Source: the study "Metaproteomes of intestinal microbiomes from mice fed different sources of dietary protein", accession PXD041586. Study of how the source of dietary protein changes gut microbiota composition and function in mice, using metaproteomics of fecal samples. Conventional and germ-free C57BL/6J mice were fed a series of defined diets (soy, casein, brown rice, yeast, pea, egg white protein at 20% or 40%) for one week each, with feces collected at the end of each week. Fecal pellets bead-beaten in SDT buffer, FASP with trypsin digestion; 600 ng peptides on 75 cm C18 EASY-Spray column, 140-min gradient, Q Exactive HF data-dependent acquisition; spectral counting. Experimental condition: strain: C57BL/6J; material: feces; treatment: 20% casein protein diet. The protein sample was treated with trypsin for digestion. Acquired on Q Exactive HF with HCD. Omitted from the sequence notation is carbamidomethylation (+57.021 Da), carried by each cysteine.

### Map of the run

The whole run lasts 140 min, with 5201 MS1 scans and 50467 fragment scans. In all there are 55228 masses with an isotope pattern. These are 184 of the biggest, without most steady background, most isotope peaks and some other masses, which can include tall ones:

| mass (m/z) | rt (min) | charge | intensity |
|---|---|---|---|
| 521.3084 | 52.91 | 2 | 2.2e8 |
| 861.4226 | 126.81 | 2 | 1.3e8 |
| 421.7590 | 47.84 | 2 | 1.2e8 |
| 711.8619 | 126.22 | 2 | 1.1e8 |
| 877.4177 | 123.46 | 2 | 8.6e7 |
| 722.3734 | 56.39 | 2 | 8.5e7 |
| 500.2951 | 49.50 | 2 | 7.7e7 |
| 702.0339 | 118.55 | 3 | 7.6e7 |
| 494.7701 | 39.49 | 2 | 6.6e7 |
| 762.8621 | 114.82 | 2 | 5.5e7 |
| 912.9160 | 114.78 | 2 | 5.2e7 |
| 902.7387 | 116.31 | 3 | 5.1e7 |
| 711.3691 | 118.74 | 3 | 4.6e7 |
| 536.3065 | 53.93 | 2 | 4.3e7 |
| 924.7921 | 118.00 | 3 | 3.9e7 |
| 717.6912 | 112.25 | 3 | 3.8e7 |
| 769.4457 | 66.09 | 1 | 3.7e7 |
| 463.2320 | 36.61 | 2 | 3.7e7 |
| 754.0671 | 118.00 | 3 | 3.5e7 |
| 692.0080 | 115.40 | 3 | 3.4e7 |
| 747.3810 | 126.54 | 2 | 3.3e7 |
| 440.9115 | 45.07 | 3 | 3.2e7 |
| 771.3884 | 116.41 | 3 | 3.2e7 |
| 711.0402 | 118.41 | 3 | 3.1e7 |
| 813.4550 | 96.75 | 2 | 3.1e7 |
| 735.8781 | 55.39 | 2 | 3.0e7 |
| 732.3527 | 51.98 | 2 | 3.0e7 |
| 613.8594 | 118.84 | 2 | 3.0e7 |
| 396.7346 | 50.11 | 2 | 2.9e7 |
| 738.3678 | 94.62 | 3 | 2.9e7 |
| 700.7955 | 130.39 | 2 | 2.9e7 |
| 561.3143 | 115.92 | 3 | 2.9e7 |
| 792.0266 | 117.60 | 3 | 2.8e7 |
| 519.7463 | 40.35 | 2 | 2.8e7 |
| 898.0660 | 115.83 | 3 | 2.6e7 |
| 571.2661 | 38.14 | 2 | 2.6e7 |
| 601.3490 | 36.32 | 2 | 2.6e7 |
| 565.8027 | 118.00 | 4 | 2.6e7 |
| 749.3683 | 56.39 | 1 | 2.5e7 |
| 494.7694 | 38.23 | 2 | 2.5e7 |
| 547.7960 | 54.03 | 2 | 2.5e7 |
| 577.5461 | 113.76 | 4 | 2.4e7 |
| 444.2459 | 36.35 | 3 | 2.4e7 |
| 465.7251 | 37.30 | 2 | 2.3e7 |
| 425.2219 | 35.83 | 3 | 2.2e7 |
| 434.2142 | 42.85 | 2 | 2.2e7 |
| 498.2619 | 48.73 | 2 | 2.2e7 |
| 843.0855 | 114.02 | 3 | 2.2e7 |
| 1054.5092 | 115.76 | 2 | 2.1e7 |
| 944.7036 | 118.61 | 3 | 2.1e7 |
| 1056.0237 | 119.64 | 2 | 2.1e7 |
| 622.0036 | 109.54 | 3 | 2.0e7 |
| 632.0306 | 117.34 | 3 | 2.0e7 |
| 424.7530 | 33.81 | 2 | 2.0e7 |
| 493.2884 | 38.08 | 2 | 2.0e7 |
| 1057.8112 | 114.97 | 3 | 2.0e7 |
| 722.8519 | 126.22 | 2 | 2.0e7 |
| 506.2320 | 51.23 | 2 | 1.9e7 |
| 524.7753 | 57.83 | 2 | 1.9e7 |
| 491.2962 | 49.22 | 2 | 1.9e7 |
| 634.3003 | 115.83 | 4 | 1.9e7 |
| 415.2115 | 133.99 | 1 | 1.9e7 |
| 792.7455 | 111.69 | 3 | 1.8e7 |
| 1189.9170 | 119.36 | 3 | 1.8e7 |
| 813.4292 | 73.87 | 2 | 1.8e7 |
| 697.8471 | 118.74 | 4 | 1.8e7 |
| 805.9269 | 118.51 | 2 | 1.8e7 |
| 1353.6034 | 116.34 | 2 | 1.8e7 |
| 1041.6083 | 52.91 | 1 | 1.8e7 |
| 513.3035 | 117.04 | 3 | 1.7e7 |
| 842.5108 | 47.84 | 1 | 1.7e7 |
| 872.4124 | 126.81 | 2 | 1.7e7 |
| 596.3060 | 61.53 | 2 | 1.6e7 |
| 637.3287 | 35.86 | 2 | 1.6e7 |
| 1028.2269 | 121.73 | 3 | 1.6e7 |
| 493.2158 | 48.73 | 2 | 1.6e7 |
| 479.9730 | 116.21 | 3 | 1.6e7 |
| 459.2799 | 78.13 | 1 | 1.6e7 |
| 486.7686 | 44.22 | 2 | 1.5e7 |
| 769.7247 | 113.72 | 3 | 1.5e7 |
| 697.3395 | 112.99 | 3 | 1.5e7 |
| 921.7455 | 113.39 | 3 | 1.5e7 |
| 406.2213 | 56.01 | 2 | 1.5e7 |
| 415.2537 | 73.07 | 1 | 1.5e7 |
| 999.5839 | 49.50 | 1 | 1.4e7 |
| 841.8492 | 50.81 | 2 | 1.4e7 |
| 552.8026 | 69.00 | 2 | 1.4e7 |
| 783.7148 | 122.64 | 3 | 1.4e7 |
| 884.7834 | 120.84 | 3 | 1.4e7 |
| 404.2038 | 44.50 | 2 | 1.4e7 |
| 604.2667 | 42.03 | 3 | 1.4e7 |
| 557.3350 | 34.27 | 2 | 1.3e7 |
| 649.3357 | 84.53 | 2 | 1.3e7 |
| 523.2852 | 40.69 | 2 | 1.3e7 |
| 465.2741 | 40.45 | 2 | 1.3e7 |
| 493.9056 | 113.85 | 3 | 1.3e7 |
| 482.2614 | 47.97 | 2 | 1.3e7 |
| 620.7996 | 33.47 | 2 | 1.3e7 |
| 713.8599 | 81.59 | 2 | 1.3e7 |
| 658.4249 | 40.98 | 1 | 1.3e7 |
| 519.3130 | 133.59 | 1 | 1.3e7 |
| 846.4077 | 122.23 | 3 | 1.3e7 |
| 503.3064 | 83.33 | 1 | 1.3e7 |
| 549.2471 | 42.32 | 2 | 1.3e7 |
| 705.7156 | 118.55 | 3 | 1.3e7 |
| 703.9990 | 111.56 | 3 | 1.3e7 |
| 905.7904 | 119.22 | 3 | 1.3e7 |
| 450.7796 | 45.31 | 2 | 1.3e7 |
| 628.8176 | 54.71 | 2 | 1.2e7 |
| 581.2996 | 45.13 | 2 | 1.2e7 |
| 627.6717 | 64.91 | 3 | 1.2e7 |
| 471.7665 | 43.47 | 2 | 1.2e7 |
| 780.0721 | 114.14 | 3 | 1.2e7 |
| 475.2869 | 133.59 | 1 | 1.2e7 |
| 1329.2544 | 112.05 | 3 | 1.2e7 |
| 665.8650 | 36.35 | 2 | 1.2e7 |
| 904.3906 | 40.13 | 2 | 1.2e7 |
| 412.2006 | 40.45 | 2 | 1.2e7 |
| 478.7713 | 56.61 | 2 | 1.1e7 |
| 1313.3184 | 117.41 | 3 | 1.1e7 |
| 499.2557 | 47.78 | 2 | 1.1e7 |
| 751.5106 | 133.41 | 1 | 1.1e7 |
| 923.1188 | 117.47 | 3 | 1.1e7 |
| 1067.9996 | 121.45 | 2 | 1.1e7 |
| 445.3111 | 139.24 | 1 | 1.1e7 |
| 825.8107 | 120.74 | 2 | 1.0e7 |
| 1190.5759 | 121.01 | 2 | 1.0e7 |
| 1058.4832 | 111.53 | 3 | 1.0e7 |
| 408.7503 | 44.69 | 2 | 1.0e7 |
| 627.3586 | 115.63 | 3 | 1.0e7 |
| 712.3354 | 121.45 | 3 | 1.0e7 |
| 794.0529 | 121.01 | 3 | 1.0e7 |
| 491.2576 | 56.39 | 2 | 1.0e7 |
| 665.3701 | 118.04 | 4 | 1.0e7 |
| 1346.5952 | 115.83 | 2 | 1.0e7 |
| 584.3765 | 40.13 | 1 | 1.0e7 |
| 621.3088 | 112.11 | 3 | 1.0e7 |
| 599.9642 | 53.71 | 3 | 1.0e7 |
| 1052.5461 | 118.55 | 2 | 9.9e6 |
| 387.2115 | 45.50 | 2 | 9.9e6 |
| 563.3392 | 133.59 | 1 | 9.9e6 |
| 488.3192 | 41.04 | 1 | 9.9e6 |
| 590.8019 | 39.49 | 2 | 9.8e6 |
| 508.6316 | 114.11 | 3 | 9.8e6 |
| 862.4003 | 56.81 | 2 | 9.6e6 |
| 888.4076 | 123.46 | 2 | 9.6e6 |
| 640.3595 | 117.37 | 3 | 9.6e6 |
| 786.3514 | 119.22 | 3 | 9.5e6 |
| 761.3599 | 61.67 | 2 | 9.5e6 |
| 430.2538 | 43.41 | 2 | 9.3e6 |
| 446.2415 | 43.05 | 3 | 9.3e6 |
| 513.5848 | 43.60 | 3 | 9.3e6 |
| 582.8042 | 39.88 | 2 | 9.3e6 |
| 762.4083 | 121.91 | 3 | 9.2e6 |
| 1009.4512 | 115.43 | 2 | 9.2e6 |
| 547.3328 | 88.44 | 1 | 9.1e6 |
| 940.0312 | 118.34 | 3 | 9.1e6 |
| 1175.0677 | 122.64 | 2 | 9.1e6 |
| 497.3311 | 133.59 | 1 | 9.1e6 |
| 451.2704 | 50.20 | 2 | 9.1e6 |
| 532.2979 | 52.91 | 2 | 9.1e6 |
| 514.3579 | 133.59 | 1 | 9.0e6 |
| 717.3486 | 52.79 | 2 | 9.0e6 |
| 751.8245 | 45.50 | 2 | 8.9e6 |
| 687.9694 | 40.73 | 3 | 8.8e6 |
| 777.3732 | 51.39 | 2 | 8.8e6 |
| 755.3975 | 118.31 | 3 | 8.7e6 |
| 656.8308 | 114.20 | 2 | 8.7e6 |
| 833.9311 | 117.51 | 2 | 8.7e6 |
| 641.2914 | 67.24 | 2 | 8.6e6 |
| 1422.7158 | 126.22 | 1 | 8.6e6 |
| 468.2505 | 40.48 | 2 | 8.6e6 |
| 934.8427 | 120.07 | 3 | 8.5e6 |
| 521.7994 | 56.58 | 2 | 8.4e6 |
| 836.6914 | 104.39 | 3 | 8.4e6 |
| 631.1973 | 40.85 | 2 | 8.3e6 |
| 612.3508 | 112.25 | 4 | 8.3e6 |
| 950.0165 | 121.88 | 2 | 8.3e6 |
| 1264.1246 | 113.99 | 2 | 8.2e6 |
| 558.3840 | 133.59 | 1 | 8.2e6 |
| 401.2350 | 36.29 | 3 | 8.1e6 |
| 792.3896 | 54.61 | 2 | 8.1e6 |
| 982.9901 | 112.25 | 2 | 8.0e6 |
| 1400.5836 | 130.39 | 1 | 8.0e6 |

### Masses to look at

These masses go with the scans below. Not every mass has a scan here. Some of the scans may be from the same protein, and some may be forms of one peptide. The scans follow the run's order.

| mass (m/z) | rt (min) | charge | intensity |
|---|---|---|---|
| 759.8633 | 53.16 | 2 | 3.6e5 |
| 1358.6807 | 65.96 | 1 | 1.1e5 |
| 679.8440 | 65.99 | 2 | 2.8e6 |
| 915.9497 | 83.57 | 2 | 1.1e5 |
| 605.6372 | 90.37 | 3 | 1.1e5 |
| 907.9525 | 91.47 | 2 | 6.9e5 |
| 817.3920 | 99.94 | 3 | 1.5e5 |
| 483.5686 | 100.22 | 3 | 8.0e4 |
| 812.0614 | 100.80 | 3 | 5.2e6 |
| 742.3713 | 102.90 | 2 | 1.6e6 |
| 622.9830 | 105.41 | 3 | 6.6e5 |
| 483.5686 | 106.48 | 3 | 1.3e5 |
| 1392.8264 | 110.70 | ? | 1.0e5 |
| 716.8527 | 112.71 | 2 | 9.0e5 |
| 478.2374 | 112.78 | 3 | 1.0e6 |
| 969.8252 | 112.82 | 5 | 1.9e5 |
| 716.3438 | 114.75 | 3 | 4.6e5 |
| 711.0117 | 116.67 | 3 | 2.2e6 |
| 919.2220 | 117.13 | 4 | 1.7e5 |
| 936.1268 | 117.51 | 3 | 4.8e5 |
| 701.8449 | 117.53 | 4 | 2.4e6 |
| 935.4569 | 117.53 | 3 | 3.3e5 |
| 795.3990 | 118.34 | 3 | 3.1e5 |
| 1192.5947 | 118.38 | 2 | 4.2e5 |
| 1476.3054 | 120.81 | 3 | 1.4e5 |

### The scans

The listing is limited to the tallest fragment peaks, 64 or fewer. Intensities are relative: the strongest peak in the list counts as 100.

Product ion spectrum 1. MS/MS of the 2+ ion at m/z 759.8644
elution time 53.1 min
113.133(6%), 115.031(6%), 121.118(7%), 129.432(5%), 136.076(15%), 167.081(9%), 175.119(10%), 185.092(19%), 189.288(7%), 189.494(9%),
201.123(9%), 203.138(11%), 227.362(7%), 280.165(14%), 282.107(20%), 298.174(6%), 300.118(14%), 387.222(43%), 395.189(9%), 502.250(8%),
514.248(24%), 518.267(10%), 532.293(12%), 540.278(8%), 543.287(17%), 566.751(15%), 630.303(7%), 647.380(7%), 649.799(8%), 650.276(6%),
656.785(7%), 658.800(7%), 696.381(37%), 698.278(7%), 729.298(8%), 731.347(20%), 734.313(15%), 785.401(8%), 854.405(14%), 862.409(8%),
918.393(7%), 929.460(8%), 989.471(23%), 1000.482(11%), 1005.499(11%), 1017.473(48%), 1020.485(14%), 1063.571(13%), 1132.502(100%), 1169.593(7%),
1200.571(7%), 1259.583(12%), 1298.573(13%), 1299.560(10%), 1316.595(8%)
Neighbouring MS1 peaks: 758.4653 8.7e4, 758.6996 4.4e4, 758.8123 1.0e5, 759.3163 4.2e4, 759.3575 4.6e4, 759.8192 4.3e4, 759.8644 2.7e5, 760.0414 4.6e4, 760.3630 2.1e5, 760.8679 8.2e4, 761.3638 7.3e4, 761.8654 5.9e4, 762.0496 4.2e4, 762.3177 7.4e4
What each peak is:
203.14 y2+
387.22 y4+
502.25 y5+
785.40 y8+
1169.59 y11+
734.31 b6+
918.39 b8+
1017.47 b9+
1132.50 b10+
566.75 b10++
1316.60 b12+
658.80 b12++
1298.57 b12-H2O+
1299.56 b12-NH3+
649.80 b12-H2O++
650.28 b12-NH3++
989.47 a9+
167.08 int PS-H2O
185.09 int PS
201.12 int SL
280.17 int PSL-H2O
282.11 int DPS-H2O
298.17 int PSL
300.12 int DPS
136.08 imm Y
Likeliest peptide: YDANRNPSVDPSLA
Confidence in the match: 0.85
From: Alkaline phosphatase (Alpi, F8VPQ6, Mus musculus)

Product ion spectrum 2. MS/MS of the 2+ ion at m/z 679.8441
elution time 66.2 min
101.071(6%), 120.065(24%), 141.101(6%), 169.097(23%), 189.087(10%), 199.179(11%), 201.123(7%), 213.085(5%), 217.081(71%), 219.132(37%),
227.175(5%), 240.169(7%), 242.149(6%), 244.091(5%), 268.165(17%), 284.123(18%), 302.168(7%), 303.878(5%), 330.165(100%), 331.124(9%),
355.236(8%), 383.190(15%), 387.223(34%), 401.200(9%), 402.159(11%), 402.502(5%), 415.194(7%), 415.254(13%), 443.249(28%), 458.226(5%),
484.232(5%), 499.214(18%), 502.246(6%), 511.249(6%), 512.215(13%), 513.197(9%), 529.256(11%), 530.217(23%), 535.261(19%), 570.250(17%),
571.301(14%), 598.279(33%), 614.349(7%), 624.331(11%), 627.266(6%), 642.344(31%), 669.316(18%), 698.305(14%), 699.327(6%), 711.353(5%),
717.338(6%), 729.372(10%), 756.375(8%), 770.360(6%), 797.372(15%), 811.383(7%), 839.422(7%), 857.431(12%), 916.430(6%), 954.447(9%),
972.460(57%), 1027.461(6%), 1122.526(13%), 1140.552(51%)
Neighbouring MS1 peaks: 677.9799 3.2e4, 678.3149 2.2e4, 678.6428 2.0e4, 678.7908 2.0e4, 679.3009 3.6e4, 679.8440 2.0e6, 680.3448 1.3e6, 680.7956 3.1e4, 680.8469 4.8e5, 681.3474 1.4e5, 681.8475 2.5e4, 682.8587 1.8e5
What each peak is:
120.07 y1+
219.13 y2+
387.22 y4+
502.25 y5+
717.34 y7+
916.43 y9+
217.08 b2+
330.17 b3+
443.25 b4+
571.30 b5+
642.34 b6+
729.37 b7+
857.43 b8+
972.46 b9+
1140.55 b11+
201.12 y2-H2O+
484.23 y5-H2O+
699.33 y7-H2O+
770.36 y8-H2O+
624.33 b6-H2O+
839.42 b8-H2O+
954.45 b9-H2O+
1122.53 b11-H2O+
189.09 a2+
302.17 a3+
415.25 a4+
614.35 a6+
141.10 int PA-CO
169.10 int PA
199.18 int LI-CO
213.09 int DP
227.18 int LI
242.15 int IQ
244.09 int QD
268.17 int PAV
284.12 int DPA
331.12 int SQD
355.24 int LIQ
383.19 int DPAV
402.16 int ASQD
415.19 int QASQ
101.07 imm Q
Likeliest peptide: SELIQASQDPAVT
Confidence in the match: 0.99
From: Alkaline phosphatase (Alpi, F8VPQ6, Mus musculus)

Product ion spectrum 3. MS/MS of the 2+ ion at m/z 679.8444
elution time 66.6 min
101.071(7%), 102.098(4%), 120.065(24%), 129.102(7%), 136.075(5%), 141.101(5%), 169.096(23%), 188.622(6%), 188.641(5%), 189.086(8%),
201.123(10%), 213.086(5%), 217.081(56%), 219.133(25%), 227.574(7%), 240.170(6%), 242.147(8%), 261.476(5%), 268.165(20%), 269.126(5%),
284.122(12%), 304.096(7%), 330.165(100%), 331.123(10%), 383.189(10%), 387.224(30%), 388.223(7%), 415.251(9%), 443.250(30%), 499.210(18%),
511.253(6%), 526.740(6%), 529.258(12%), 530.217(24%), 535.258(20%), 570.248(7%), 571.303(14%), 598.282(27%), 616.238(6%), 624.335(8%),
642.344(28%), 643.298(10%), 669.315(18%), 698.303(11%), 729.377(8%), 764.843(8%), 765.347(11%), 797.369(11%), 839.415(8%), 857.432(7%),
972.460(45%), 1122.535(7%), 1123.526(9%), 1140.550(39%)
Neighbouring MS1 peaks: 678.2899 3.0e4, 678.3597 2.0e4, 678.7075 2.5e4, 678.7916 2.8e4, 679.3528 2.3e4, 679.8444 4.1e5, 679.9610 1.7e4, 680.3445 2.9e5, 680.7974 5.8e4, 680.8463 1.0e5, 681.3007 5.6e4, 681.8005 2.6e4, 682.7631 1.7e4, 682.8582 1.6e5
The same precursor as scan 2 and at about the same time. Shared peaks include scan 2's b6+, b7+, b8+, b9+, b11+, y1+, y2+ and y4+.
What each peak is:
120.07 y1+
219.13 y2+
387.22 y4+
217.08 b2+
330.17 b3+
443.25 b4+
571.30 b5+
642.34 b6+
729.38 b7+
857.43 b8+
972.46 b9+
1140.55 b11+
201.12 y2-H2O+
624.34 b6-H2O+
839.42 b8-H2O+
1122.54 b11-H2O+
1123.53 b11-NH3+
189.09 a2+
415.25 a4+
141.10 int PA-CO
169.10 int PA
213.09 int DP
242.15 int IQ
268.17 int PAV
284.12 int DPA
331.12 int SQD
383.19 int DPAV
101.07 imm Q
Likeliest peptide: SELIQASQDPAVT
Confidence in the match: 0.99
From: Alkaline phosphatase (Alpi, F8VPQ6, Mus musculus)

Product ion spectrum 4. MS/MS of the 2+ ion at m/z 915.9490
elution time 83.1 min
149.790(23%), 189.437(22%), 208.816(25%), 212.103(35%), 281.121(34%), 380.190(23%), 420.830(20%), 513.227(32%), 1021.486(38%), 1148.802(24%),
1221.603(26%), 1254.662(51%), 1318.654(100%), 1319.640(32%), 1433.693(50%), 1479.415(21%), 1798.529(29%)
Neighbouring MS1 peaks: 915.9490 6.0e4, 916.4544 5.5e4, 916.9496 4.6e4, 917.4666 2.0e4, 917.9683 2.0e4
What each peak is:
1021.49 y9+
1221.60 y11+
1318.65 y12+
1433.69 y13+
212.10 b2+
513.23 b5+
1254.66 y12-CH4SO+
281.12 b3-H2O+
380.19 b4-H2O+
Likeliest peptide: NPSVDPSLAEM[Oxidation]TEVAVR
Confidence in the match: 0.90
From: Alkaline phosphatase (Alpi, F8VPQ6, Mus musculus)

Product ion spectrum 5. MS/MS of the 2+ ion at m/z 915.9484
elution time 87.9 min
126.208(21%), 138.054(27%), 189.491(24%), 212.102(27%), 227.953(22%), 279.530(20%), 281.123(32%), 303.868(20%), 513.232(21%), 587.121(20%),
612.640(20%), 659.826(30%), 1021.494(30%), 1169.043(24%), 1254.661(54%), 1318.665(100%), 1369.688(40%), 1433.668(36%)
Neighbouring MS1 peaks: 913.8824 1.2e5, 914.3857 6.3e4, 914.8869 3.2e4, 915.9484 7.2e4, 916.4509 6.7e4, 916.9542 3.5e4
The same precursor as scan 4, but 5 min later. Shared peaks include that scan's b2+, b5+, y9+, y12+ and y13+.
What each peak is:
1021.49 y9+
1318.67 y12+
659.83 y12++
1433.67 y13+
212.10 b2+
513.23 b5+
1254.66 y12-CH4SO+
1369.69 y13-CH4SO+
281.12 b3-H2O+
Likeliest peptide: NPSVDPSLAEM[Oxidation]TEVAVR
Confidence in the match: 0.90
From: Alkaline phosphatase (Alpi, F8VPQ6, Mus musculus)

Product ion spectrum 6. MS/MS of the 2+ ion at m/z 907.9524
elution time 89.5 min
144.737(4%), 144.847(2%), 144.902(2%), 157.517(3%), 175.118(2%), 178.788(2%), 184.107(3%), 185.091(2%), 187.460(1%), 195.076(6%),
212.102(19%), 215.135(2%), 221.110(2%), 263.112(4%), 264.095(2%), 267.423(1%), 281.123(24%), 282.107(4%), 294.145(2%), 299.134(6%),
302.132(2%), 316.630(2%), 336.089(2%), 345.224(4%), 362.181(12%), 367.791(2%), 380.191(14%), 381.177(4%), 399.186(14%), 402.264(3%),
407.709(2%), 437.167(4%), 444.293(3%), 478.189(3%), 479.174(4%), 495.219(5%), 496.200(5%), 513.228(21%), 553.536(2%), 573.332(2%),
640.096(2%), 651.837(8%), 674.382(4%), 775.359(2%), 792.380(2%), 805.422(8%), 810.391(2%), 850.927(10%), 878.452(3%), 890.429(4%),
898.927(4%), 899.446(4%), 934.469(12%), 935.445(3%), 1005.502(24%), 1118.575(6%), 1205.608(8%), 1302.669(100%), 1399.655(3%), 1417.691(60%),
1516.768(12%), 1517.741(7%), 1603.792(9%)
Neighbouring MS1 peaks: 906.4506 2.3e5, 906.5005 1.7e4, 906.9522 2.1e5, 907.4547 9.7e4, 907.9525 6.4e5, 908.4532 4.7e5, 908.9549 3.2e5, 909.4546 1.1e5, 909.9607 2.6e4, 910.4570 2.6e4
Compared with scan 5, this peptide measures about 15.99 Da lighter. Recurring here: that scan's b2+ and b5+. Shifted by that mass, divided by the ion's charge: that scan's y9+ to 1005.50, y12+ to 1302.67, y12++ to 651.84, y13+ to 1417.69.
What each peak is:
175.12 y1+
345.22 y3+
444.29 y4+
573.33 y5+
674.38 y6+
805.42 y7+
934.47 y8+
1005.50 y9+
1118.58 y10+
1205.61 y11+
1302.67 y12+
651.84 y12++
1417.69 y13+
1516.77 y14+
1603.79 y15+
850.93 y16++
212.10 b2+
299.13 b3+
513.23 b5+
810.39 b8+
195.08 b2-NH3+
281.12 b3-H2O+
282.11 b3-NH3+
380.19 b4-H2O+
381.18 b4-NH3+
495.22 b5-H2O+
496.20 b5-NH3+
792.38 b8-H2O+
184.11 a2+
899.45 prec-NH3++
185.09 int PS
302.13 int SVD
399.19 int PSVD
Likeliest peptide: NPSVDPSLAEMTEVAVR
Confidence in the match: 0.99
From: Alkaline phosphatase (Alpi, F8VPQ6, Mus musculus)

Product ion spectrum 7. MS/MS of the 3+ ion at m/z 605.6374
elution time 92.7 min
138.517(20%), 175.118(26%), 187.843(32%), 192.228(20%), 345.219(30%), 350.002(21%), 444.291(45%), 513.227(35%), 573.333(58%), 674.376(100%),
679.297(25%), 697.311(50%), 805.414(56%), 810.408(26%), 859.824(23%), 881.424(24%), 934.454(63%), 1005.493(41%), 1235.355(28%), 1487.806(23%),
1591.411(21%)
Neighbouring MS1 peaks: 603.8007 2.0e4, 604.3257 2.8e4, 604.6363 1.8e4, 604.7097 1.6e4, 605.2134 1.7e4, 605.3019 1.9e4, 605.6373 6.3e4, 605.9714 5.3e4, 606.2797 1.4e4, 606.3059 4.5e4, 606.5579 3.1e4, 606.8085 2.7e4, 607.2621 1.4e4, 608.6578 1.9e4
Same neutral mass as scan 6, at another charge, but 3 min later. Recurring here: scan 6's y1+, y3+, y4+, y5+, y6+, y7+, y8+ and y9+.
What each peak is:
175.12 y1+
345.22 y3+
444.29 y4+
573.33 y5+
674.38 y6+
805.41 y7+
934.45 y8+
1005.49 y9+
513.23 b5+
697.31 b7+
810.41 b8+
881.42 b9+
679.30 b7-H2O+
Likeliest peptide: NPSVDPSLAEMTEVAVR
Confidence in the match: 0.98
From: Alkaline phosphatase (Alpi, F8VPQ6, Mus musculus)

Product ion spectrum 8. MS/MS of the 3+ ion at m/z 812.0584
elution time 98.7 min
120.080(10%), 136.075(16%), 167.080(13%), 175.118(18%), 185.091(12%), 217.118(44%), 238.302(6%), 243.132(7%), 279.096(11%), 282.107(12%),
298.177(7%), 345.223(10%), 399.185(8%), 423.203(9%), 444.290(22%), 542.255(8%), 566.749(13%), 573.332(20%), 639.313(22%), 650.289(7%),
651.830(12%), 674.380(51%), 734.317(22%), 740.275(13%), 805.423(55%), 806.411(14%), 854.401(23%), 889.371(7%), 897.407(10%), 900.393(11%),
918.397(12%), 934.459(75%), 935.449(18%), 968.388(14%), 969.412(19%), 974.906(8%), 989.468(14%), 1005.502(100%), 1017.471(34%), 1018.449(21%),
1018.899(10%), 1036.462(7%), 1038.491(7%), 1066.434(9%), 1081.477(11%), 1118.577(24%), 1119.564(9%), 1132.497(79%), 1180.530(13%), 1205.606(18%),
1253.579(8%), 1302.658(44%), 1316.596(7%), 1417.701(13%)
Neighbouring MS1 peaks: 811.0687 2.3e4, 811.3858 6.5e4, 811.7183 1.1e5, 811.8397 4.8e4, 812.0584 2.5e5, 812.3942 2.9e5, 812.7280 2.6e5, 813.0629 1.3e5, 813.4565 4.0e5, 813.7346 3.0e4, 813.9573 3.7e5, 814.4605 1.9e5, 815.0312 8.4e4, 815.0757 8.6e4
Compared with scan 7, the neutral mass is about 619.26 Da heavier. Recurring here: scan 7's y1+, y3+, y4+, y5+, y6+, y7+, y8+ and y9+. Moved by the same mass: that scan's b5+ to 1132.50 (b10+ here), b7+ to 1316.60 (b12+ here).
What each peak is:
175.12 y1+
345.22 y3+
444.29 y4+
573.33 y5+
674.38 y6+
805.42 y7+
934.46 y8+
1005.50 y9+
1118.58 y10+
1205.61 y11+
1302.66 y12+
651.83 y12++
1417.70 y13+
279.10 b2+
734.32 b6+
918.40 b8+
1017.47 b9+
1132.50 b10+
566.75 b10++
1316.60 b12+
900.39 b8-H2O+
650.29 b12-NH3++
1036.46 b19-H2O++
989.47 a9+
167.08 int PS-H2O
185.09 int PS
399.19 int PSVD
136.08 imm Y
Likeliest peptide: YDANRNPSVDPSLAEMTEVAVR
Confidence in the match: 0.99
From: Alkaline phosphatase (Alpi, F8VPQ6, Mus musculus)

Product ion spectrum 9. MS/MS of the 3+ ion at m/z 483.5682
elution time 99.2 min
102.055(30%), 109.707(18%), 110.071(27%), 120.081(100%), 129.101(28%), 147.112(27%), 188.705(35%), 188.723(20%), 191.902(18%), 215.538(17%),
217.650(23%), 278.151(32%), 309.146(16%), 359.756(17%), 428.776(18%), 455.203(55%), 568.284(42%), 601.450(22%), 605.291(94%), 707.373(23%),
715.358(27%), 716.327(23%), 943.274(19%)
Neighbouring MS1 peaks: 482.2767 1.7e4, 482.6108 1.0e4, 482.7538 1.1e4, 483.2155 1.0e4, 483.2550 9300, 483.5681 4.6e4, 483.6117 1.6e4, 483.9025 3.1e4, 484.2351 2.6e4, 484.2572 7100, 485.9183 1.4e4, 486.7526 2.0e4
What each peak is:
147.11 y1+
278.15 y2+
605.29 y5+
455.20 b4+
568.28 b5+
715.36 b6+
129.10 y1-H2O+
716.33 y6-H2O+
102.06 imm E
110.07 imm H
120.08 imm F
Likeliest peptide: HLM[Oxidation]GLFEPTEMK
Confidence in the match: 0.98
From: Alkaline phosphatase (Alpi, F8VPQ6, Mus musculus)

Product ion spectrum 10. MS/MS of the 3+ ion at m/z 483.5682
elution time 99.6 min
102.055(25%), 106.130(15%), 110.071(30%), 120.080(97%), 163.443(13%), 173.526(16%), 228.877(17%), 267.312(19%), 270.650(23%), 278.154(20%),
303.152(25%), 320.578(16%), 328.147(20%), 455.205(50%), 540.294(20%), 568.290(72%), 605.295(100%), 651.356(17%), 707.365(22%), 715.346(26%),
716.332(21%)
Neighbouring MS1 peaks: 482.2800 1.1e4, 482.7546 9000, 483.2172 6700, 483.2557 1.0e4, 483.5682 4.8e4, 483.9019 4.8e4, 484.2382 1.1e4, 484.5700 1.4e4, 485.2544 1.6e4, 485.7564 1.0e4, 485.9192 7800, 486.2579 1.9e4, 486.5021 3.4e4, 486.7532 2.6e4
Same precursor as scan 9 and at about the same time. Shared peaks include that scan's b4+, b5+, y2+ and y5+.
What each peak is:
278.15 y2+
605.30 y5+
303.15 y5++
455.21 b4+
568.29 b5+
716.33 y6-H2O+
651.36 b6-CH4SO+
540.29 a5+
328.15 int EPT
102.06 imm E
110.07 imm H
120.08 imm F
Likeliest peptide: HLM[Oxidation]GLFEPTEMK
Confidence in the match: 0.85
From: Alkaline phosphatase (Alpi, F8VPQ6, Mus musculus)

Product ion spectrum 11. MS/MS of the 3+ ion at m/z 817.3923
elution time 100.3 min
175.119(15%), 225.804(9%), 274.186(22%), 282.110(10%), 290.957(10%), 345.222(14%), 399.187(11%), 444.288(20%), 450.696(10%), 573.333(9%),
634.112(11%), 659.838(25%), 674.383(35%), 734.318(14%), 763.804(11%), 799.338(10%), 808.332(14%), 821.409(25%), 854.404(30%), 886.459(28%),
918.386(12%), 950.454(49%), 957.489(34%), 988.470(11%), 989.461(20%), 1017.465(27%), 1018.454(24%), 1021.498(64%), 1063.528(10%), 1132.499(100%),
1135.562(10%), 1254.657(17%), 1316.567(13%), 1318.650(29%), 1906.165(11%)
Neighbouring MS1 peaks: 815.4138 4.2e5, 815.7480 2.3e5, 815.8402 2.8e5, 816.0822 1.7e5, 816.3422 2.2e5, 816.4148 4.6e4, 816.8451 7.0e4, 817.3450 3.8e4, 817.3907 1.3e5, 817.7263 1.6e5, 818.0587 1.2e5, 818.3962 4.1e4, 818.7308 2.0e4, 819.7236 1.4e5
Compared with scan 8, the neutral mass is about 16.00 Da heavier. Shared peaks include scan 8's b9+, b10+, b12+, y1+, y3+, y4+, y5+ and y6+. Moved by the same mass, divided by the ion's charge: scan 8's y7+ to 821.41, y8+ to 950.45, y9+ to 1021.50, y12+ to 1318.65, y12++ to 659.84.
What each peak is:
175.12 y1+
274.19 y2+
345.22 y3+
444.29 y4+
573.33 y5+
674.38 y6+
821.41 y7+
950.45 y8+
1021.50 y9+
1318.65 y12+
659.84 y12++
734.32 b6+
918.39 b8+
1017.47 b9+
1132.50 b10+
1316.57 b12+
886.46 y8-CH4SO+
957.49 y9-CH4SO+
1254.66 y12-CH4SO+
450.70 b8-H2O++
399.19 int PSVD
Likeliest peptide: YDANRNPSVDPSLAEM[Oxidation]TEVAVR
Confidence in the match: 0.99
From: Alkaline phosphatase (Alpi, F8VPQ6, Mus musculus)

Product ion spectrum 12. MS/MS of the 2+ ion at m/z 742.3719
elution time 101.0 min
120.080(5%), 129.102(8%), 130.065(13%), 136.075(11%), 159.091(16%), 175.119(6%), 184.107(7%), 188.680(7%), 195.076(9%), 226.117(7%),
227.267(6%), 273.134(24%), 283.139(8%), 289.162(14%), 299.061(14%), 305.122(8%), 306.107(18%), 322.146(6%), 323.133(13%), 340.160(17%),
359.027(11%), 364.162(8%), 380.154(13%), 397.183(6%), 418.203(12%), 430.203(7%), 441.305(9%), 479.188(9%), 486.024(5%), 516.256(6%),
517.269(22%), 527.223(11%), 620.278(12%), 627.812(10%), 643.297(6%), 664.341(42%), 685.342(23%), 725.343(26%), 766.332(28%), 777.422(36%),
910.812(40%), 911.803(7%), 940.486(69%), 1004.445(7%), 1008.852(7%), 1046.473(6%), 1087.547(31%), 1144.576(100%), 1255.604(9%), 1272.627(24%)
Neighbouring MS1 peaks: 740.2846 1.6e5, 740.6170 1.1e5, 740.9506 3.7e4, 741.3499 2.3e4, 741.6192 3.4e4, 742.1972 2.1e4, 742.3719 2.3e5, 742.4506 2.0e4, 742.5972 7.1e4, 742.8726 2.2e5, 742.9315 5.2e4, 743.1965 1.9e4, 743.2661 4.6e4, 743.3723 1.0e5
What each peak is:
175.12 y1+
289.16 y3+
418.20 y4+
517.27 y5+
664.34 y6+
777.42 y7+
940.49 y8+
1087.55 y9+
1144.58 y10+
1272.63 y11+
685.34 y12++
340.16 b3+
397.18 b4+
1255.60 y11-NH3+
627.81 y11-H2O++
195.08 b2-NH3+
322.15 b3-H2O+
323.13 b3-NH3+
380.15 b4-NH3+
527.22 b5-NH3+
184.11 a2+
226.12 int PQ
283.14 int PQG
120.08 imm F
136.08 imm Y
Likeliest peptide: NPQGFYLFVEGGR
Confidence in the match: 0.99
From: Alkaline phosphatase (Alpi, F8VPQ6, Mus musculus)

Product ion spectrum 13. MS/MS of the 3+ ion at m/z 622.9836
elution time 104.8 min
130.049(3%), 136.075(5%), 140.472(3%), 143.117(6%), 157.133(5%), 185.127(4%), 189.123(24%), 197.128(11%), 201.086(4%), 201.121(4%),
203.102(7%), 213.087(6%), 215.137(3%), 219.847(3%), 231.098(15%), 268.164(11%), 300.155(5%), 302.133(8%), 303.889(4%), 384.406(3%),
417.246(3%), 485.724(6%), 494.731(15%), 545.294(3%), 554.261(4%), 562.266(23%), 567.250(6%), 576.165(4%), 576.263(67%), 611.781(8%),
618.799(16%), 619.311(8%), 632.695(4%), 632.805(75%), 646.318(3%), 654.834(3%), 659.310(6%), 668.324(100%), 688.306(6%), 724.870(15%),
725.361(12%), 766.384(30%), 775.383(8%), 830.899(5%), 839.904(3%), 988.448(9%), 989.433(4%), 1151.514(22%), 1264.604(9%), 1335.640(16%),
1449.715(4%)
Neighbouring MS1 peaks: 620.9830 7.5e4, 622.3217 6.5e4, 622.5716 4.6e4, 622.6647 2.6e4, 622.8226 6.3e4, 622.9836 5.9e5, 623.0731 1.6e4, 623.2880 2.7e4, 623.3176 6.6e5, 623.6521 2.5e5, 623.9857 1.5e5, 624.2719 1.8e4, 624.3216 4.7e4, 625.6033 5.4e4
What each peak is:
189.12 y2+
688.31 b6+
988.45 b10+
494.73 b10++
1151.51 b11+
576.26 b11++
1264.60 b12+
632.81 b12++
1335.64 b13+
668.32 b13++
724.87 b14++
775.38 b15++
839.90 b16++
300.16 y3-H2O+
485.72 b10-H2O++
567.25 b11-H2O++
659.31 b13-H2O++
766.38 b15-H2O++
830.90 b16-H2O++
201.12 a2+
157.13 int LA-CO
185.13 int LA
197.13 int LT-H2O
201.09 int EA
203.10 int TE-CO
213.09 int TE-H2O
215.14 int LT
231.10 int TE
302.13 int TEA
136.08 imm Y
Likeliest peptide: IDQGHHAGTAYLALTEAV
Confidence in the match: 0.90
From: Alkaline phosphatase (Alpi, F8VPQ6, Mus musculus)

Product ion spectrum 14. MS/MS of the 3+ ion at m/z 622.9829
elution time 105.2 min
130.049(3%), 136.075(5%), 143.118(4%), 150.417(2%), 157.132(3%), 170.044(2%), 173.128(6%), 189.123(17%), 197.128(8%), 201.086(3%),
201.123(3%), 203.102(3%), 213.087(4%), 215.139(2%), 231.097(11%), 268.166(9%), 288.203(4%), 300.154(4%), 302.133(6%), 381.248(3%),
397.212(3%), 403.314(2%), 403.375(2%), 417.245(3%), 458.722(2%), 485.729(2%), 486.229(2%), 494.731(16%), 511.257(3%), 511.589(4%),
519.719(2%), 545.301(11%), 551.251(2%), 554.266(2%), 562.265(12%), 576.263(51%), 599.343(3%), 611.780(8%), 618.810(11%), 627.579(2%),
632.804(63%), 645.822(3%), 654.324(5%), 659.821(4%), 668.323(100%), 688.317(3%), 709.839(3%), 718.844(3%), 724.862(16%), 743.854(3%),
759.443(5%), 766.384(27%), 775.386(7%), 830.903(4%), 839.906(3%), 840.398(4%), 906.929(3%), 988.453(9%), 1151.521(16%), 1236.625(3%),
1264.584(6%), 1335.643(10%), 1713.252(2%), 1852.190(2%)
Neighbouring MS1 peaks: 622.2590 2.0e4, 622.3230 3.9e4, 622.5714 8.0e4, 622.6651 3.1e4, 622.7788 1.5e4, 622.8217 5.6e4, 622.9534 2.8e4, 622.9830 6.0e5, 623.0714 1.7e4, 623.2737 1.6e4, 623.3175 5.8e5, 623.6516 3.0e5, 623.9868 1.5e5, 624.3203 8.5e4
The same precursor as scan 13 and at about the same time. Shared peaks include that scan's b12+, b12++, b13+, b13++, b14++, b15++, b16++ and y2+.
What each peak is:
189.12 y2+
551.25 b5+
688.32 b6+
988.45 b10+
494.73 b10++
1151.52 b11+
576.26 b11++
1264.58 b12+
632.80 b12++
1335.64 b13+
668.32 b13++
724.86 b14++
775.39 b15++
839.91 b16++
300.15 y3-H2O+
485.73 b10-H2O++
659.82 b13-NH3++
766.38 b15-H2O++
830.90 b16-H2O++
201.12 a2+
197.13 int LT-H2O
201.09 int EA
203.10 int TE-CO
213.09 int TE-H2O
215.14 int LT
231.10 int TE
302.13 int TEA
136.08 imm Y
486.23 b10-H2O++ M+1
Likeliest peptide: IDQGHHAGTAYLALTEAV
Confidence in the match: 0.99
From: Alkaline phosphatase (Alpi, F8VPQ6, Mus musculus)

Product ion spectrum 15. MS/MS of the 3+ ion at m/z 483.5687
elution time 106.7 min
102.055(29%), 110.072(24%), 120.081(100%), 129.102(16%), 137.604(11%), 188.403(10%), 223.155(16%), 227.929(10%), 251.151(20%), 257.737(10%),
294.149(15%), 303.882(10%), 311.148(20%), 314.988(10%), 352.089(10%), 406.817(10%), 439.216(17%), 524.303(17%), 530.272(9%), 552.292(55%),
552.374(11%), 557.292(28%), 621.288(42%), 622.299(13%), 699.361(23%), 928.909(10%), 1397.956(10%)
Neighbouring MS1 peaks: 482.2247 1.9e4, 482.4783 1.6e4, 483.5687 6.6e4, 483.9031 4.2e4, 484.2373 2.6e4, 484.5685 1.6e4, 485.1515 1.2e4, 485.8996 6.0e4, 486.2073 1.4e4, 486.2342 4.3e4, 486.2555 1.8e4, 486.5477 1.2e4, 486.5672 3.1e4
What each peak is:
294.15 y2+
621.29 y5+
311.15 y5++
251.15 b2+
439.22 b4+
552.29 b5+
699.36 b6+
129.10 y1-H2O+
557.29 y5-CH4SO+
223.16 a2+
524.30 a5+
102.06 imm E
110.07 imm H
120.08 imm F
Likeliest peptide: HLMGLFEPTEM[Oxidation]K
Confidence in the match: 0.99
From: Alkaline phosphatase (Alpi, F8VPQ6, Mus musculus)

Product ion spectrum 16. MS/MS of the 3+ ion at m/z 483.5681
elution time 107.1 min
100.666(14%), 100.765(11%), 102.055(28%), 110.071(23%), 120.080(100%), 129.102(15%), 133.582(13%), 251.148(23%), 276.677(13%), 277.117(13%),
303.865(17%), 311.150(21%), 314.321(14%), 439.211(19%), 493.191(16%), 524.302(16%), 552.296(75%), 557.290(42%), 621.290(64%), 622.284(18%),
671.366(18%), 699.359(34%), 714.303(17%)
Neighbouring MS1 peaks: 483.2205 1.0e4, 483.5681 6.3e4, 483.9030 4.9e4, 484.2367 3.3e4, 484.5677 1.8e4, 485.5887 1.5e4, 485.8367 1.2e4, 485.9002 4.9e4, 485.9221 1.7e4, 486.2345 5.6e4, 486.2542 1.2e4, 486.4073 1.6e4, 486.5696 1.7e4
The same precursor as scan 15 and at about the same time. Recurring here: that scan's b2+, b4+, b5+, b6+, y5+ and y5++.
What each peak is:
621.29 y5+
311.15 y5++
251.15 b2+
439.21 b4+
552.30 b5+
699.36 b6+
129.10 y1-H2O+
277.12 y2-NH3+
557.29 y5-CH4SO+
524.30 a5+
671.37 a6+
102.06 imm E
110.07 imm H
120.08 imm F
Likeliest peptide: HLMGLFEPTEM[Oxidation]K
Confidence in the match: 0.85
From: Alkaline phosphatase (Alpi, F8VPQ6, Mus musculus)

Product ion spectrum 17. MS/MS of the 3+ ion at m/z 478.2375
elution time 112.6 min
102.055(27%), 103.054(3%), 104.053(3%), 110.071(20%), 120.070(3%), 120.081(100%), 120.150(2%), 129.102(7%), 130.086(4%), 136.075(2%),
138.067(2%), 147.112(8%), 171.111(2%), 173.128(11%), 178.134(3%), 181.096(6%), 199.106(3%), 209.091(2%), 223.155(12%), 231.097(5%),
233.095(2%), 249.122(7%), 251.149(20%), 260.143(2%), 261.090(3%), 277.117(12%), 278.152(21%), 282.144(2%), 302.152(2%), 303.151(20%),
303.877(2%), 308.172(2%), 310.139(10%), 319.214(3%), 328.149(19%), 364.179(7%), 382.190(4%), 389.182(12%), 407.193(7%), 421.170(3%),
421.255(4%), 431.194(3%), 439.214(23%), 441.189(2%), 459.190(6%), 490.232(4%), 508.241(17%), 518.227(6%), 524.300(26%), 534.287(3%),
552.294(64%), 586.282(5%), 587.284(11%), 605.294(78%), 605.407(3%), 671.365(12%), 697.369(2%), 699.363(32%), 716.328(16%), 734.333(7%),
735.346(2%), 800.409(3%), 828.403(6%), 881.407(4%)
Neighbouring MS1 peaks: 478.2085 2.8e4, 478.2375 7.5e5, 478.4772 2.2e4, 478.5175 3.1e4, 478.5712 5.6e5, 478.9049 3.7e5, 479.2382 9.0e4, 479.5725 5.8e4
Compared with scan 16, this peptide measures about 15.99 Da lighter. Recurring here: scan 16's b2+, b4+, b5+ and b6+. Moved by the same mass, divided by the ion's charge: that scan's y5+ to 605.29, y5++ to 303.15.
What each peak is:
147.11 y1+
278.15 y2+
407.19 y3+
508.24 y4+
605.29 y5+
303.15 y5++
734.33 y6+
881.41 y7+
251.15 b2+
382.19 b3+
439.21 b4+
552.29 b5+
699.36 b6+
828.40 b7+
129.10 y1-H2O+
130.09 y1-NH3+
260.14 y2-H2O+
389.18 y3-H2O+
490.23 y4-H2O+
587.28 y5-H2O+
716.33 y6-H2O+
364.18 b3-H2O+
534.29 b5-H2O+
223.16 a2+
524.30 a5+
671.37 a6+
800.41 a7+
171.11 int GL
181.10 int PT-H2O
199.11 int PT
231.10 int TE
233.10 int EM-CO
249.12 int FE-CO
261.09 int EM
277.12 int FE
302.15 int LMG
310.14 int EPT-H2O
328.15 int EPT
459.19 int PTEM
102.06 imm E
104.05 imm M
110.07 imm H
120.08 imm F
Likeliest peptide: HLMGLFEPTEMK
Confidence in the match: 0.99
From: Alkaline phosphatase (Alpi, F8VPQ6, Mus musculus)

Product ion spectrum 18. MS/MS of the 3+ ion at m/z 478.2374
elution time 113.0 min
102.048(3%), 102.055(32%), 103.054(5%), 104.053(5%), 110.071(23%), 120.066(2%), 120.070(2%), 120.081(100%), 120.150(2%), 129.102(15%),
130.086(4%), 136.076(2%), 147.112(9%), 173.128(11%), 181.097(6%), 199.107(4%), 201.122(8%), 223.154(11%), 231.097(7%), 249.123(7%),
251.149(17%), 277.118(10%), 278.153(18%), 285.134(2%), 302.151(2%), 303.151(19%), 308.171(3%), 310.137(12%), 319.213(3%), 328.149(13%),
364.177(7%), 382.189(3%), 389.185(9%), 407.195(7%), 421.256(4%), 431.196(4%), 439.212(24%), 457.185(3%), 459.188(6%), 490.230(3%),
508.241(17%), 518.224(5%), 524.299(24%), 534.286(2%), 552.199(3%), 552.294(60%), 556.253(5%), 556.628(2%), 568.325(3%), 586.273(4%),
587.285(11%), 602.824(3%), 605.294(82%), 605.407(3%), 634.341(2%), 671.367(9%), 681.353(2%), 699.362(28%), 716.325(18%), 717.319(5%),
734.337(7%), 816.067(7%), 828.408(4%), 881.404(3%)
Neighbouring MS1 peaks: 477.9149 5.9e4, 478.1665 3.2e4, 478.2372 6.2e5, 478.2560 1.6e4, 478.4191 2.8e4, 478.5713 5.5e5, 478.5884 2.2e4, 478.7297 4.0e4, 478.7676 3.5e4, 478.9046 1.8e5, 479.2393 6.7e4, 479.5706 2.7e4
The same precursor as scan 17 and at about the same time. The peaks in common include scan 17's y1+, y2+, y3+, y4+, y5+, y5++, y6+ and y7+.
What each peak is:
147.11 y1+
278.15 y2+
407.20 y3+
508.24 y4+
605.29 y5+
303.15 y5++
734.34 y6+
881.40 y7+
251.15 b2+
382.19 b3+
439.21 b4+
552.29 b5+
699.36 b6+
828.41 b7+
129.10 y1-H2O+
130.09 y1-NH3+
389.19 y3-H2O+
490.23 y4-H2O+
587.29 y5-H2O+
716.33 y6-H2O+
364.18 b3-H2O+
534.29 b5-H2O+
681.35 b6-H2O+
223.15 a2+
524.30 a5+
671.37 a6+
181.10 int PT-H2O
199.11 int PT
231.10 int TE
249.12 int FE-CO
277.12 int FE
302.15 int LMG
310.14 int EPT-H2O
328.15 int EPT
459.19 int PTEM
102.06 imm E
104.05 imm M
110.07 imm H
120.08 imm F
Likeliest peptide: HLMGLFEPTEMK
Confidence in the match: 0.99
From: Alkaline phosphatase (Alpi, F8VPQ6, Mus musculus)

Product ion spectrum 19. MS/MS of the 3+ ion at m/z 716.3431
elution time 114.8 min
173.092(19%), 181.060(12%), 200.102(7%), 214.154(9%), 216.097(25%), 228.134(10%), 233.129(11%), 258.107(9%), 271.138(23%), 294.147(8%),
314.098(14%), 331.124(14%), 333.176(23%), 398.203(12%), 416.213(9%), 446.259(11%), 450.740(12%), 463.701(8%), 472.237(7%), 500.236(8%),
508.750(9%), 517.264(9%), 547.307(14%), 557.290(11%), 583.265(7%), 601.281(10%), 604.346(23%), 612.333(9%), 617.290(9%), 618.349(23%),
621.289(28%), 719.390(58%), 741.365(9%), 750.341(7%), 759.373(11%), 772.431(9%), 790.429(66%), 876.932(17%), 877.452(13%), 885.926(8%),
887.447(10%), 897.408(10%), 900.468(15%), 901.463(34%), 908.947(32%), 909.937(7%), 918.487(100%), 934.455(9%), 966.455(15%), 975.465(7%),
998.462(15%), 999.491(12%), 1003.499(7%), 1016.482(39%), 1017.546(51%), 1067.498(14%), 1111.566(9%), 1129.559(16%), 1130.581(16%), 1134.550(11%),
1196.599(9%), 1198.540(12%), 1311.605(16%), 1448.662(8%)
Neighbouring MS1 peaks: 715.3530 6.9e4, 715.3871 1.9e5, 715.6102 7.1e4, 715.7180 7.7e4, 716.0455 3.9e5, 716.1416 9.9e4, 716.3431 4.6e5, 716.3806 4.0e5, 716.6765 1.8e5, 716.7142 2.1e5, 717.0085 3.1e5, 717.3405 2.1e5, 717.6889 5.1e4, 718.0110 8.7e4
What each peak is:
294.15 y2+
621.29 y5+
750.34 y6+
897.41 y7+
1067.50 y9+
1198.54 y10+
1448.66 y12+
908.95 y16++
966.46 y17++
216.10 b2+
331.12 b3+
557.29 y5-CH4SO+
1003.50 y9-CH4SO+
1134.55 y10-CH4SO+
314.10 b3-NH3+
617.29 b12-NH3++
Likeliest peptide: SQDPAVTHLMGLFEPTEM[Oxidation]K
Confidence in the match: 0.99
From: Alkaline phosphatase (Alpi, F8VPQ6, Mus musculus)

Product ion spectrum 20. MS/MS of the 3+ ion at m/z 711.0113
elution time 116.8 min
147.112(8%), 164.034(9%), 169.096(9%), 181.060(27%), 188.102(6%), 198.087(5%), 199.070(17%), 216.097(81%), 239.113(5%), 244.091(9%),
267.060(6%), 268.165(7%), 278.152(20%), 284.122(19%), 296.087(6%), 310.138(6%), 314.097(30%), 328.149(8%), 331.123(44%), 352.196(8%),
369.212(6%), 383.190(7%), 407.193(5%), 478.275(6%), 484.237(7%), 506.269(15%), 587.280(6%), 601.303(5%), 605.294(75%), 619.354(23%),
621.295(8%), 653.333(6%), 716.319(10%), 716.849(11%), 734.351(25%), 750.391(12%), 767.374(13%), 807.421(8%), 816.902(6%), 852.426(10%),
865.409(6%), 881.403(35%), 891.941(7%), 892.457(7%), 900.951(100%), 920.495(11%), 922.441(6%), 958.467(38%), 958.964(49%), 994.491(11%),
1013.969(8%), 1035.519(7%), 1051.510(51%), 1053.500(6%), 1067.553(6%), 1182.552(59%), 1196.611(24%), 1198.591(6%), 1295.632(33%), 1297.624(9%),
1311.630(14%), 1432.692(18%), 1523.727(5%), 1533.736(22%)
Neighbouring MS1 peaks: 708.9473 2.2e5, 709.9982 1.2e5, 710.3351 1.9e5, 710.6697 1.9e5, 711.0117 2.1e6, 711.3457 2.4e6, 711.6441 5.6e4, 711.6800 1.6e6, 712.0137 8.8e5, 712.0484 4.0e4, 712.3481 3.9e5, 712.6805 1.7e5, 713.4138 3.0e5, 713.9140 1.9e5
Compared with scan 19, this peptide measures about 16.00 Da lighter. Shared peaks include scan 19's b2+ and b3+. Shifted by that mass: scan 19's y2+ to 278.15, y5+ to 605.29, y7+ to 881.40, y9+ to 1051.51, y10+ to 1182.55.
What each peak is:
147.11 y1+
278.15 y2+
407.19 y3+
605.29 y5+
881.40 y7+
994.49 y8+
1051.51 y9+
1182.55 y10+
1295.63 y11+
1432.69 y12+
716.85 y12++
1533.74 y13+
767.37 y13++
816.90 y14++
852.43 y15++
900.95 y16++
958.47 y17++
216.10 b2+
331.12 b3+
587.28 y5-H2O+
716.32 y6-H2O+
891.94 y16-H2O++
198.09 b2-H2O+
199.07 b2-NH3+
314.10 b3-NH3+
188.10 a2+
169.10 int PA
239.11 int TH
244.09 int QD
268.17 int PAV
284.12 int DPA
310.14 int EPT-H2O
328.15 int EPT
352.20 int THL
369.21 int PAVT
383.19 int DPAV
506.27 int PAVTH
619.35 int PAVTHL
958.96 y17++ M+1
Likeliest peptide: SQDPAVTHLMGLFEPTEMK
Confidence in the match: 0.99
From: Alkaline phosphatase (Alpi, F8VPQ6, Mus musculus)

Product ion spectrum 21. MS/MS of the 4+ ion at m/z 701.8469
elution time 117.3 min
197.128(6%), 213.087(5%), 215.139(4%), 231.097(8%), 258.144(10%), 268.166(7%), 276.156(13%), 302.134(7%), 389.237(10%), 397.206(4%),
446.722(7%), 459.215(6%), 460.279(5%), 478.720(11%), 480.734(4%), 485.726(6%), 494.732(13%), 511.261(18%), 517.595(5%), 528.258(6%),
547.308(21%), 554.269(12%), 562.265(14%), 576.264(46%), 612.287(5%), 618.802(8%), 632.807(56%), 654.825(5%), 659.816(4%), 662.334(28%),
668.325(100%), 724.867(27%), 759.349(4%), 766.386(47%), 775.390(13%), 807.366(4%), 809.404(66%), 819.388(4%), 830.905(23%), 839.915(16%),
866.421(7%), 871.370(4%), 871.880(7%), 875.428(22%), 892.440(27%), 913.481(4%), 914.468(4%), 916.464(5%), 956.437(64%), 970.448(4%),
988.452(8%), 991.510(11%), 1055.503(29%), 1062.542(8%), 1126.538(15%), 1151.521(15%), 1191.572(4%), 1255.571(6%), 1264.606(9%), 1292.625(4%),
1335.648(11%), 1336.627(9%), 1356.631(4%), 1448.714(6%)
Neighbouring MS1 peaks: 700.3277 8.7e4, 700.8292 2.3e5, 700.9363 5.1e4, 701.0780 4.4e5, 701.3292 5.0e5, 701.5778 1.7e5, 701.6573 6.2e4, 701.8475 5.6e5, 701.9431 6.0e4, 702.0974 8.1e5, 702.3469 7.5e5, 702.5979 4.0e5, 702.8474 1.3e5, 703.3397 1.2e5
Compared with scan 13, this peptide measures about 937.43 Da heavier. Shared peaks include that scan's b11++, b12+, b12++, b13+, b13++, b14++, b15++ and b16++. Shifted by that mass: that scan's y2+ to 1126.54 (y10+ here).
What each peak is:
276.16 y2+
389.24 y3+
460.28 y4+
547.31 y5+
662.33 y6+
809.40 y7+
956.44 y8+
478.72 y8++
1055.50 y9+
528.26 y9++
1126.54 y10+
1255.57 y11+
1356.63 y12+
759.35 b7+
459.22 b9++
988.45 b10+
494.73 b10++
1151.52 b11+
576.26 b11++
1264.61 b12+
632.81 b12++
1335.65 b13+
668.33 b13++
1448.71 b14+
724.87 b14++
775.39 b15++
839.92 b16++
875.43 b17++
258.14 y2-H2O+
892.44 y8-CH4SO+
446.72 y8-CH4SO++
991.51 y9-CH4SO+
1062.54 y10-CH4SO+
970.45 b10-H2O+
485.73 b10-H2O++
659.82 b13-NH3++
766.39 b15-H2O++
830.91 b16-H2O++
866.42 b17-H2O++
197.13 int LT-H2O
213.09 int TE-H2O
215.14 int LT
231.10 int TE
302.13 int TEA
Likeliest peptide: IDQGHHAGTAYLALTEAVM[Oxidation]FDSAIEK
Confidence in the match: 0.99
From: Alkaline phosphatase (Alpi, F8VPQ6, Mus musculus)

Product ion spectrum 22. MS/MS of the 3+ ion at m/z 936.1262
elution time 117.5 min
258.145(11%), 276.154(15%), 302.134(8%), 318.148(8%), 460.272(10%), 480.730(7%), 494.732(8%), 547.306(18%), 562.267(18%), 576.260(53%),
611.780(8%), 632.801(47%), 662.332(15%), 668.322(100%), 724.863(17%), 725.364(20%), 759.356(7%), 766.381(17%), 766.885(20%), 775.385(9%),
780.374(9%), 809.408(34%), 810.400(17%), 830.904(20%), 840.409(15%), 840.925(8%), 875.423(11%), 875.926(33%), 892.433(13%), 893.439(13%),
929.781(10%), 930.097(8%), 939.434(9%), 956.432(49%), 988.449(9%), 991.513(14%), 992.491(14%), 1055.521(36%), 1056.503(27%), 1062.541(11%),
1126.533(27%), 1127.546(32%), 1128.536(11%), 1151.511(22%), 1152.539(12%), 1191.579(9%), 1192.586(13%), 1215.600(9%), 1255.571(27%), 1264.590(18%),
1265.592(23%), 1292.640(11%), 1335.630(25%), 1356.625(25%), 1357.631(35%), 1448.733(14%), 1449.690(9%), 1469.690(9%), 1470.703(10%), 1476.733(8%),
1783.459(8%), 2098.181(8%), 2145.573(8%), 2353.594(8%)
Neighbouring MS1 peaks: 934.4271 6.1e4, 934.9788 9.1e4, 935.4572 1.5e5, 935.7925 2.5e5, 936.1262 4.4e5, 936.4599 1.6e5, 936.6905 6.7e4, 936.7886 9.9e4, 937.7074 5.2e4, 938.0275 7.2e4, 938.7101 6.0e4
What each peak is:
276.15 y2+
460.27 y4+
547.31 y5+
662.33 y6+
809.41 y7+
956.43 y8+
1126.53 y10+
1255.57 y11+
1356.63 y12+
1469.69 y13+
1127.55 y21++
759.36 b7+
988.45 b10+
494.73 b10++
1151.51 b11+
576.26 b11++
1264.59 b12+
632.80 b12++
1335.63 b13+
668.32 b13++
1448.73 b14+
724.86 b14++
775.39 b15++
875.42 b17++
258.15 y2-H2O+
892.43 y8-CH4SO+
1062.54 y10-CH4SO+
1191.58 y11-CH4SO+
1215.60 y23-H2O++
766.38 b15-H2O++
766.89 b15-NH3++
830.90 b16-H2O++
929.78 prec-NH3+++
302.13 int TEA
318.15 int AVM[Oxidation]
725.36 b14++ M+1
875.93 b17++ M+1
893.44 y8-CH4SO+ M+1
1192.59 y11-CH4SO+ M+1
1265.59 b12+ M+1
1357.63 y12+ M+1
1470.70 y13+ M+1
Likeliest peptide: IDQGHHAGTAYLALTEAVM[Oxidation]FDSAIEK with an M+2 precursor
Confidence in the match: 0.99
From: Alkaline phosphatase (Alpi, F8VPQ6, Mus musculus)

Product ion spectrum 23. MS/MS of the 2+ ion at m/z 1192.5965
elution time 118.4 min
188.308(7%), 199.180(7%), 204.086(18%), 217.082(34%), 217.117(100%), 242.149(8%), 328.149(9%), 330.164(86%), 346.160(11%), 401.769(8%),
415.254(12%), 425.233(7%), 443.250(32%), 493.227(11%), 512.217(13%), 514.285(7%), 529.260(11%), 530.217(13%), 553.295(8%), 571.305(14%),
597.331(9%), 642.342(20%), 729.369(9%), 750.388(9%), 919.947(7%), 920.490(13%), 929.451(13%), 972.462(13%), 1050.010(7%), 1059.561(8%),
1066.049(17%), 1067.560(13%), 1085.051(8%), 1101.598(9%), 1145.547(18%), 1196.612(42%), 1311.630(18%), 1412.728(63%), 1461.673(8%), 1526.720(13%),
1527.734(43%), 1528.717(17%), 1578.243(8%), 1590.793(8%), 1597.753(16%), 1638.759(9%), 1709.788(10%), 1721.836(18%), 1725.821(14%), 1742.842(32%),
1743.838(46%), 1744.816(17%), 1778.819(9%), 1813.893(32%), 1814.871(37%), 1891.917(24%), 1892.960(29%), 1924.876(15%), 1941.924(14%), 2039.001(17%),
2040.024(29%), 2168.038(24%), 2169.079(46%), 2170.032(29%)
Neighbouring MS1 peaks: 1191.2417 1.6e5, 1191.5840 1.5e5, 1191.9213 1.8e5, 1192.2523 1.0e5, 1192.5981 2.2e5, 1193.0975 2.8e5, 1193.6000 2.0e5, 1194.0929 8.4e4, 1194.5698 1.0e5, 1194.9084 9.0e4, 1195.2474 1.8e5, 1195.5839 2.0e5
Compared with scan 3, the neutral mass is about 1025.50 Da heavier. The peaks in common include scan 3's b2+, b3+, b4+, b5+, b6+, b7+ and b9+. Shifted by that mass: that scan's y1+ to 1145.55 (y10+ here), y4+ to 1412.73 (y13+ here).
What each peak is:
217.12 y2+
346.16 y3+
493.23 y4+
1145.55 y10+
1412.73 y13+
1527.73 y14+
1742.84 y16+
1813.89 y17+
1941.92 y18+
217.08 b2+
330.16 b3+
443.25 b4+
571.31 b5+
642.34 b6+
729.37 b7+
972.46 b9+
1590.79 b15+
1721.84 b16+
1891.92 b18+
2039.00 b19+
2168.04 b20+
328.15 y3-H2O+
1638.76 y15-NH3+
1725.82 y16-NH3+
1924.88 y18-NH3+
425.23 b4-H2O+
553.30 b5-H2O+
415.25 a4+
242.15 int IQ
1743.84 y16+ M+1
Likeliest peptide: SELIQASQDPAVTHLMGLFEPT
Confidence in the match: 0.99
From: Alkaline phosphatase (Alpi, F8VPQ6, Mus musculus)

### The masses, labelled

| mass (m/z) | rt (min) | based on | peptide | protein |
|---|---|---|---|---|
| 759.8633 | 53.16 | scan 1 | YDANRNPSVDPSLA | Alpi |
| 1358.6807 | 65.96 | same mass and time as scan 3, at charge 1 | SELIQASQDPAVT | Alpi |
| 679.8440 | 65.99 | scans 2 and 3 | SELIQASQDPAVT | Alpi |
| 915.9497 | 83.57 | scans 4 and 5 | NPSVDPSLAEM[Oxidation]TEVAVR | Alpi |
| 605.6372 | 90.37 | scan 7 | NPSVDPSLAEMTEVAVR | Alpi |
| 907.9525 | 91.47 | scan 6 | NPSVDPSLAEMTEVAVR | Alpi |
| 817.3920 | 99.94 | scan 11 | YDANRNPSVDPSLAEM[Oxidation]TEVAVR | Alpi |
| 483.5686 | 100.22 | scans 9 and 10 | HLM[Oxidation]GLFEPTEMK | Alpi |
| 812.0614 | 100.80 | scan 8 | YDANRNPSVDPSLAEMTEVAVR | Alpi |
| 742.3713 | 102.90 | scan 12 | NPQGFYLFVEGGR | Alpi |
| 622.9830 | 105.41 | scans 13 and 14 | IDQGHHAGTAYLALTEAV | Alpi |
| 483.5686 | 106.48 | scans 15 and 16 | HLMGLFEPTEM[Oxidation]K | Alpi |
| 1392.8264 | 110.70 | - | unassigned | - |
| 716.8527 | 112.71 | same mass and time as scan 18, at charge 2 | HLMGLFEPTEMK | Alpi |
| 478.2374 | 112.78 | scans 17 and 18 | HLMGLFEPTEMK | Alpi |
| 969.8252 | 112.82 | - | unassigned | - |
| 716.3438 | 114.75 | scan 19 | SQDPAVTHLMGLFEPTEM[Oxidation]K | Alpi |
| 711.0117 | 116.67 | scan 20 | SQDPAVTHLMGLFEPTEMK | Alpi |
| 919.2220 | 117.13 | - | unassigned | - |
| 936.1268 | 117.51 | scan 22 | IDQGHHAGTAYLALTEAVM[Oxidation]FDSAIEK with an M+2 precursor | Alpi |
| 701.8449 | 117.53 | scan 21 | IDQGHHAGTAYLALTEAVM[Oxidation]FDSAIEK | Alpi |
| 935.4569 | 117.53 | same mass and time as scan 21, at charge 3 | IDQGHHAGTAYLALTEAVM[Oxidation]FDSAIEK | Alpi |
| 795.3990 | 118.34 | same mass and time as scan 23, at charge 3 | SELIQASQDPAVTHLMGLFEPT | Alpi |
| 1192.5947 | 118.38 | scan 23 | SELIQASQDPAVTHLMGLFEPT | Alpi |
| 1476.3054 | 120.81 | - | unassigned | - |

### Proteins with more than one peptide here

- Scans 1, 2, 3, 4, 5, 6, 7, 8, 9, 10, 11, 12, 13, 14, 15, 16, 17, 18, 19, 20, 21, 22 and 23: 10 peptides of Alkaline phosphatase (Alpi, F8VPQ6, Mus musculus). These scans cover residues 271-317 and 322-360 of its 554 residues.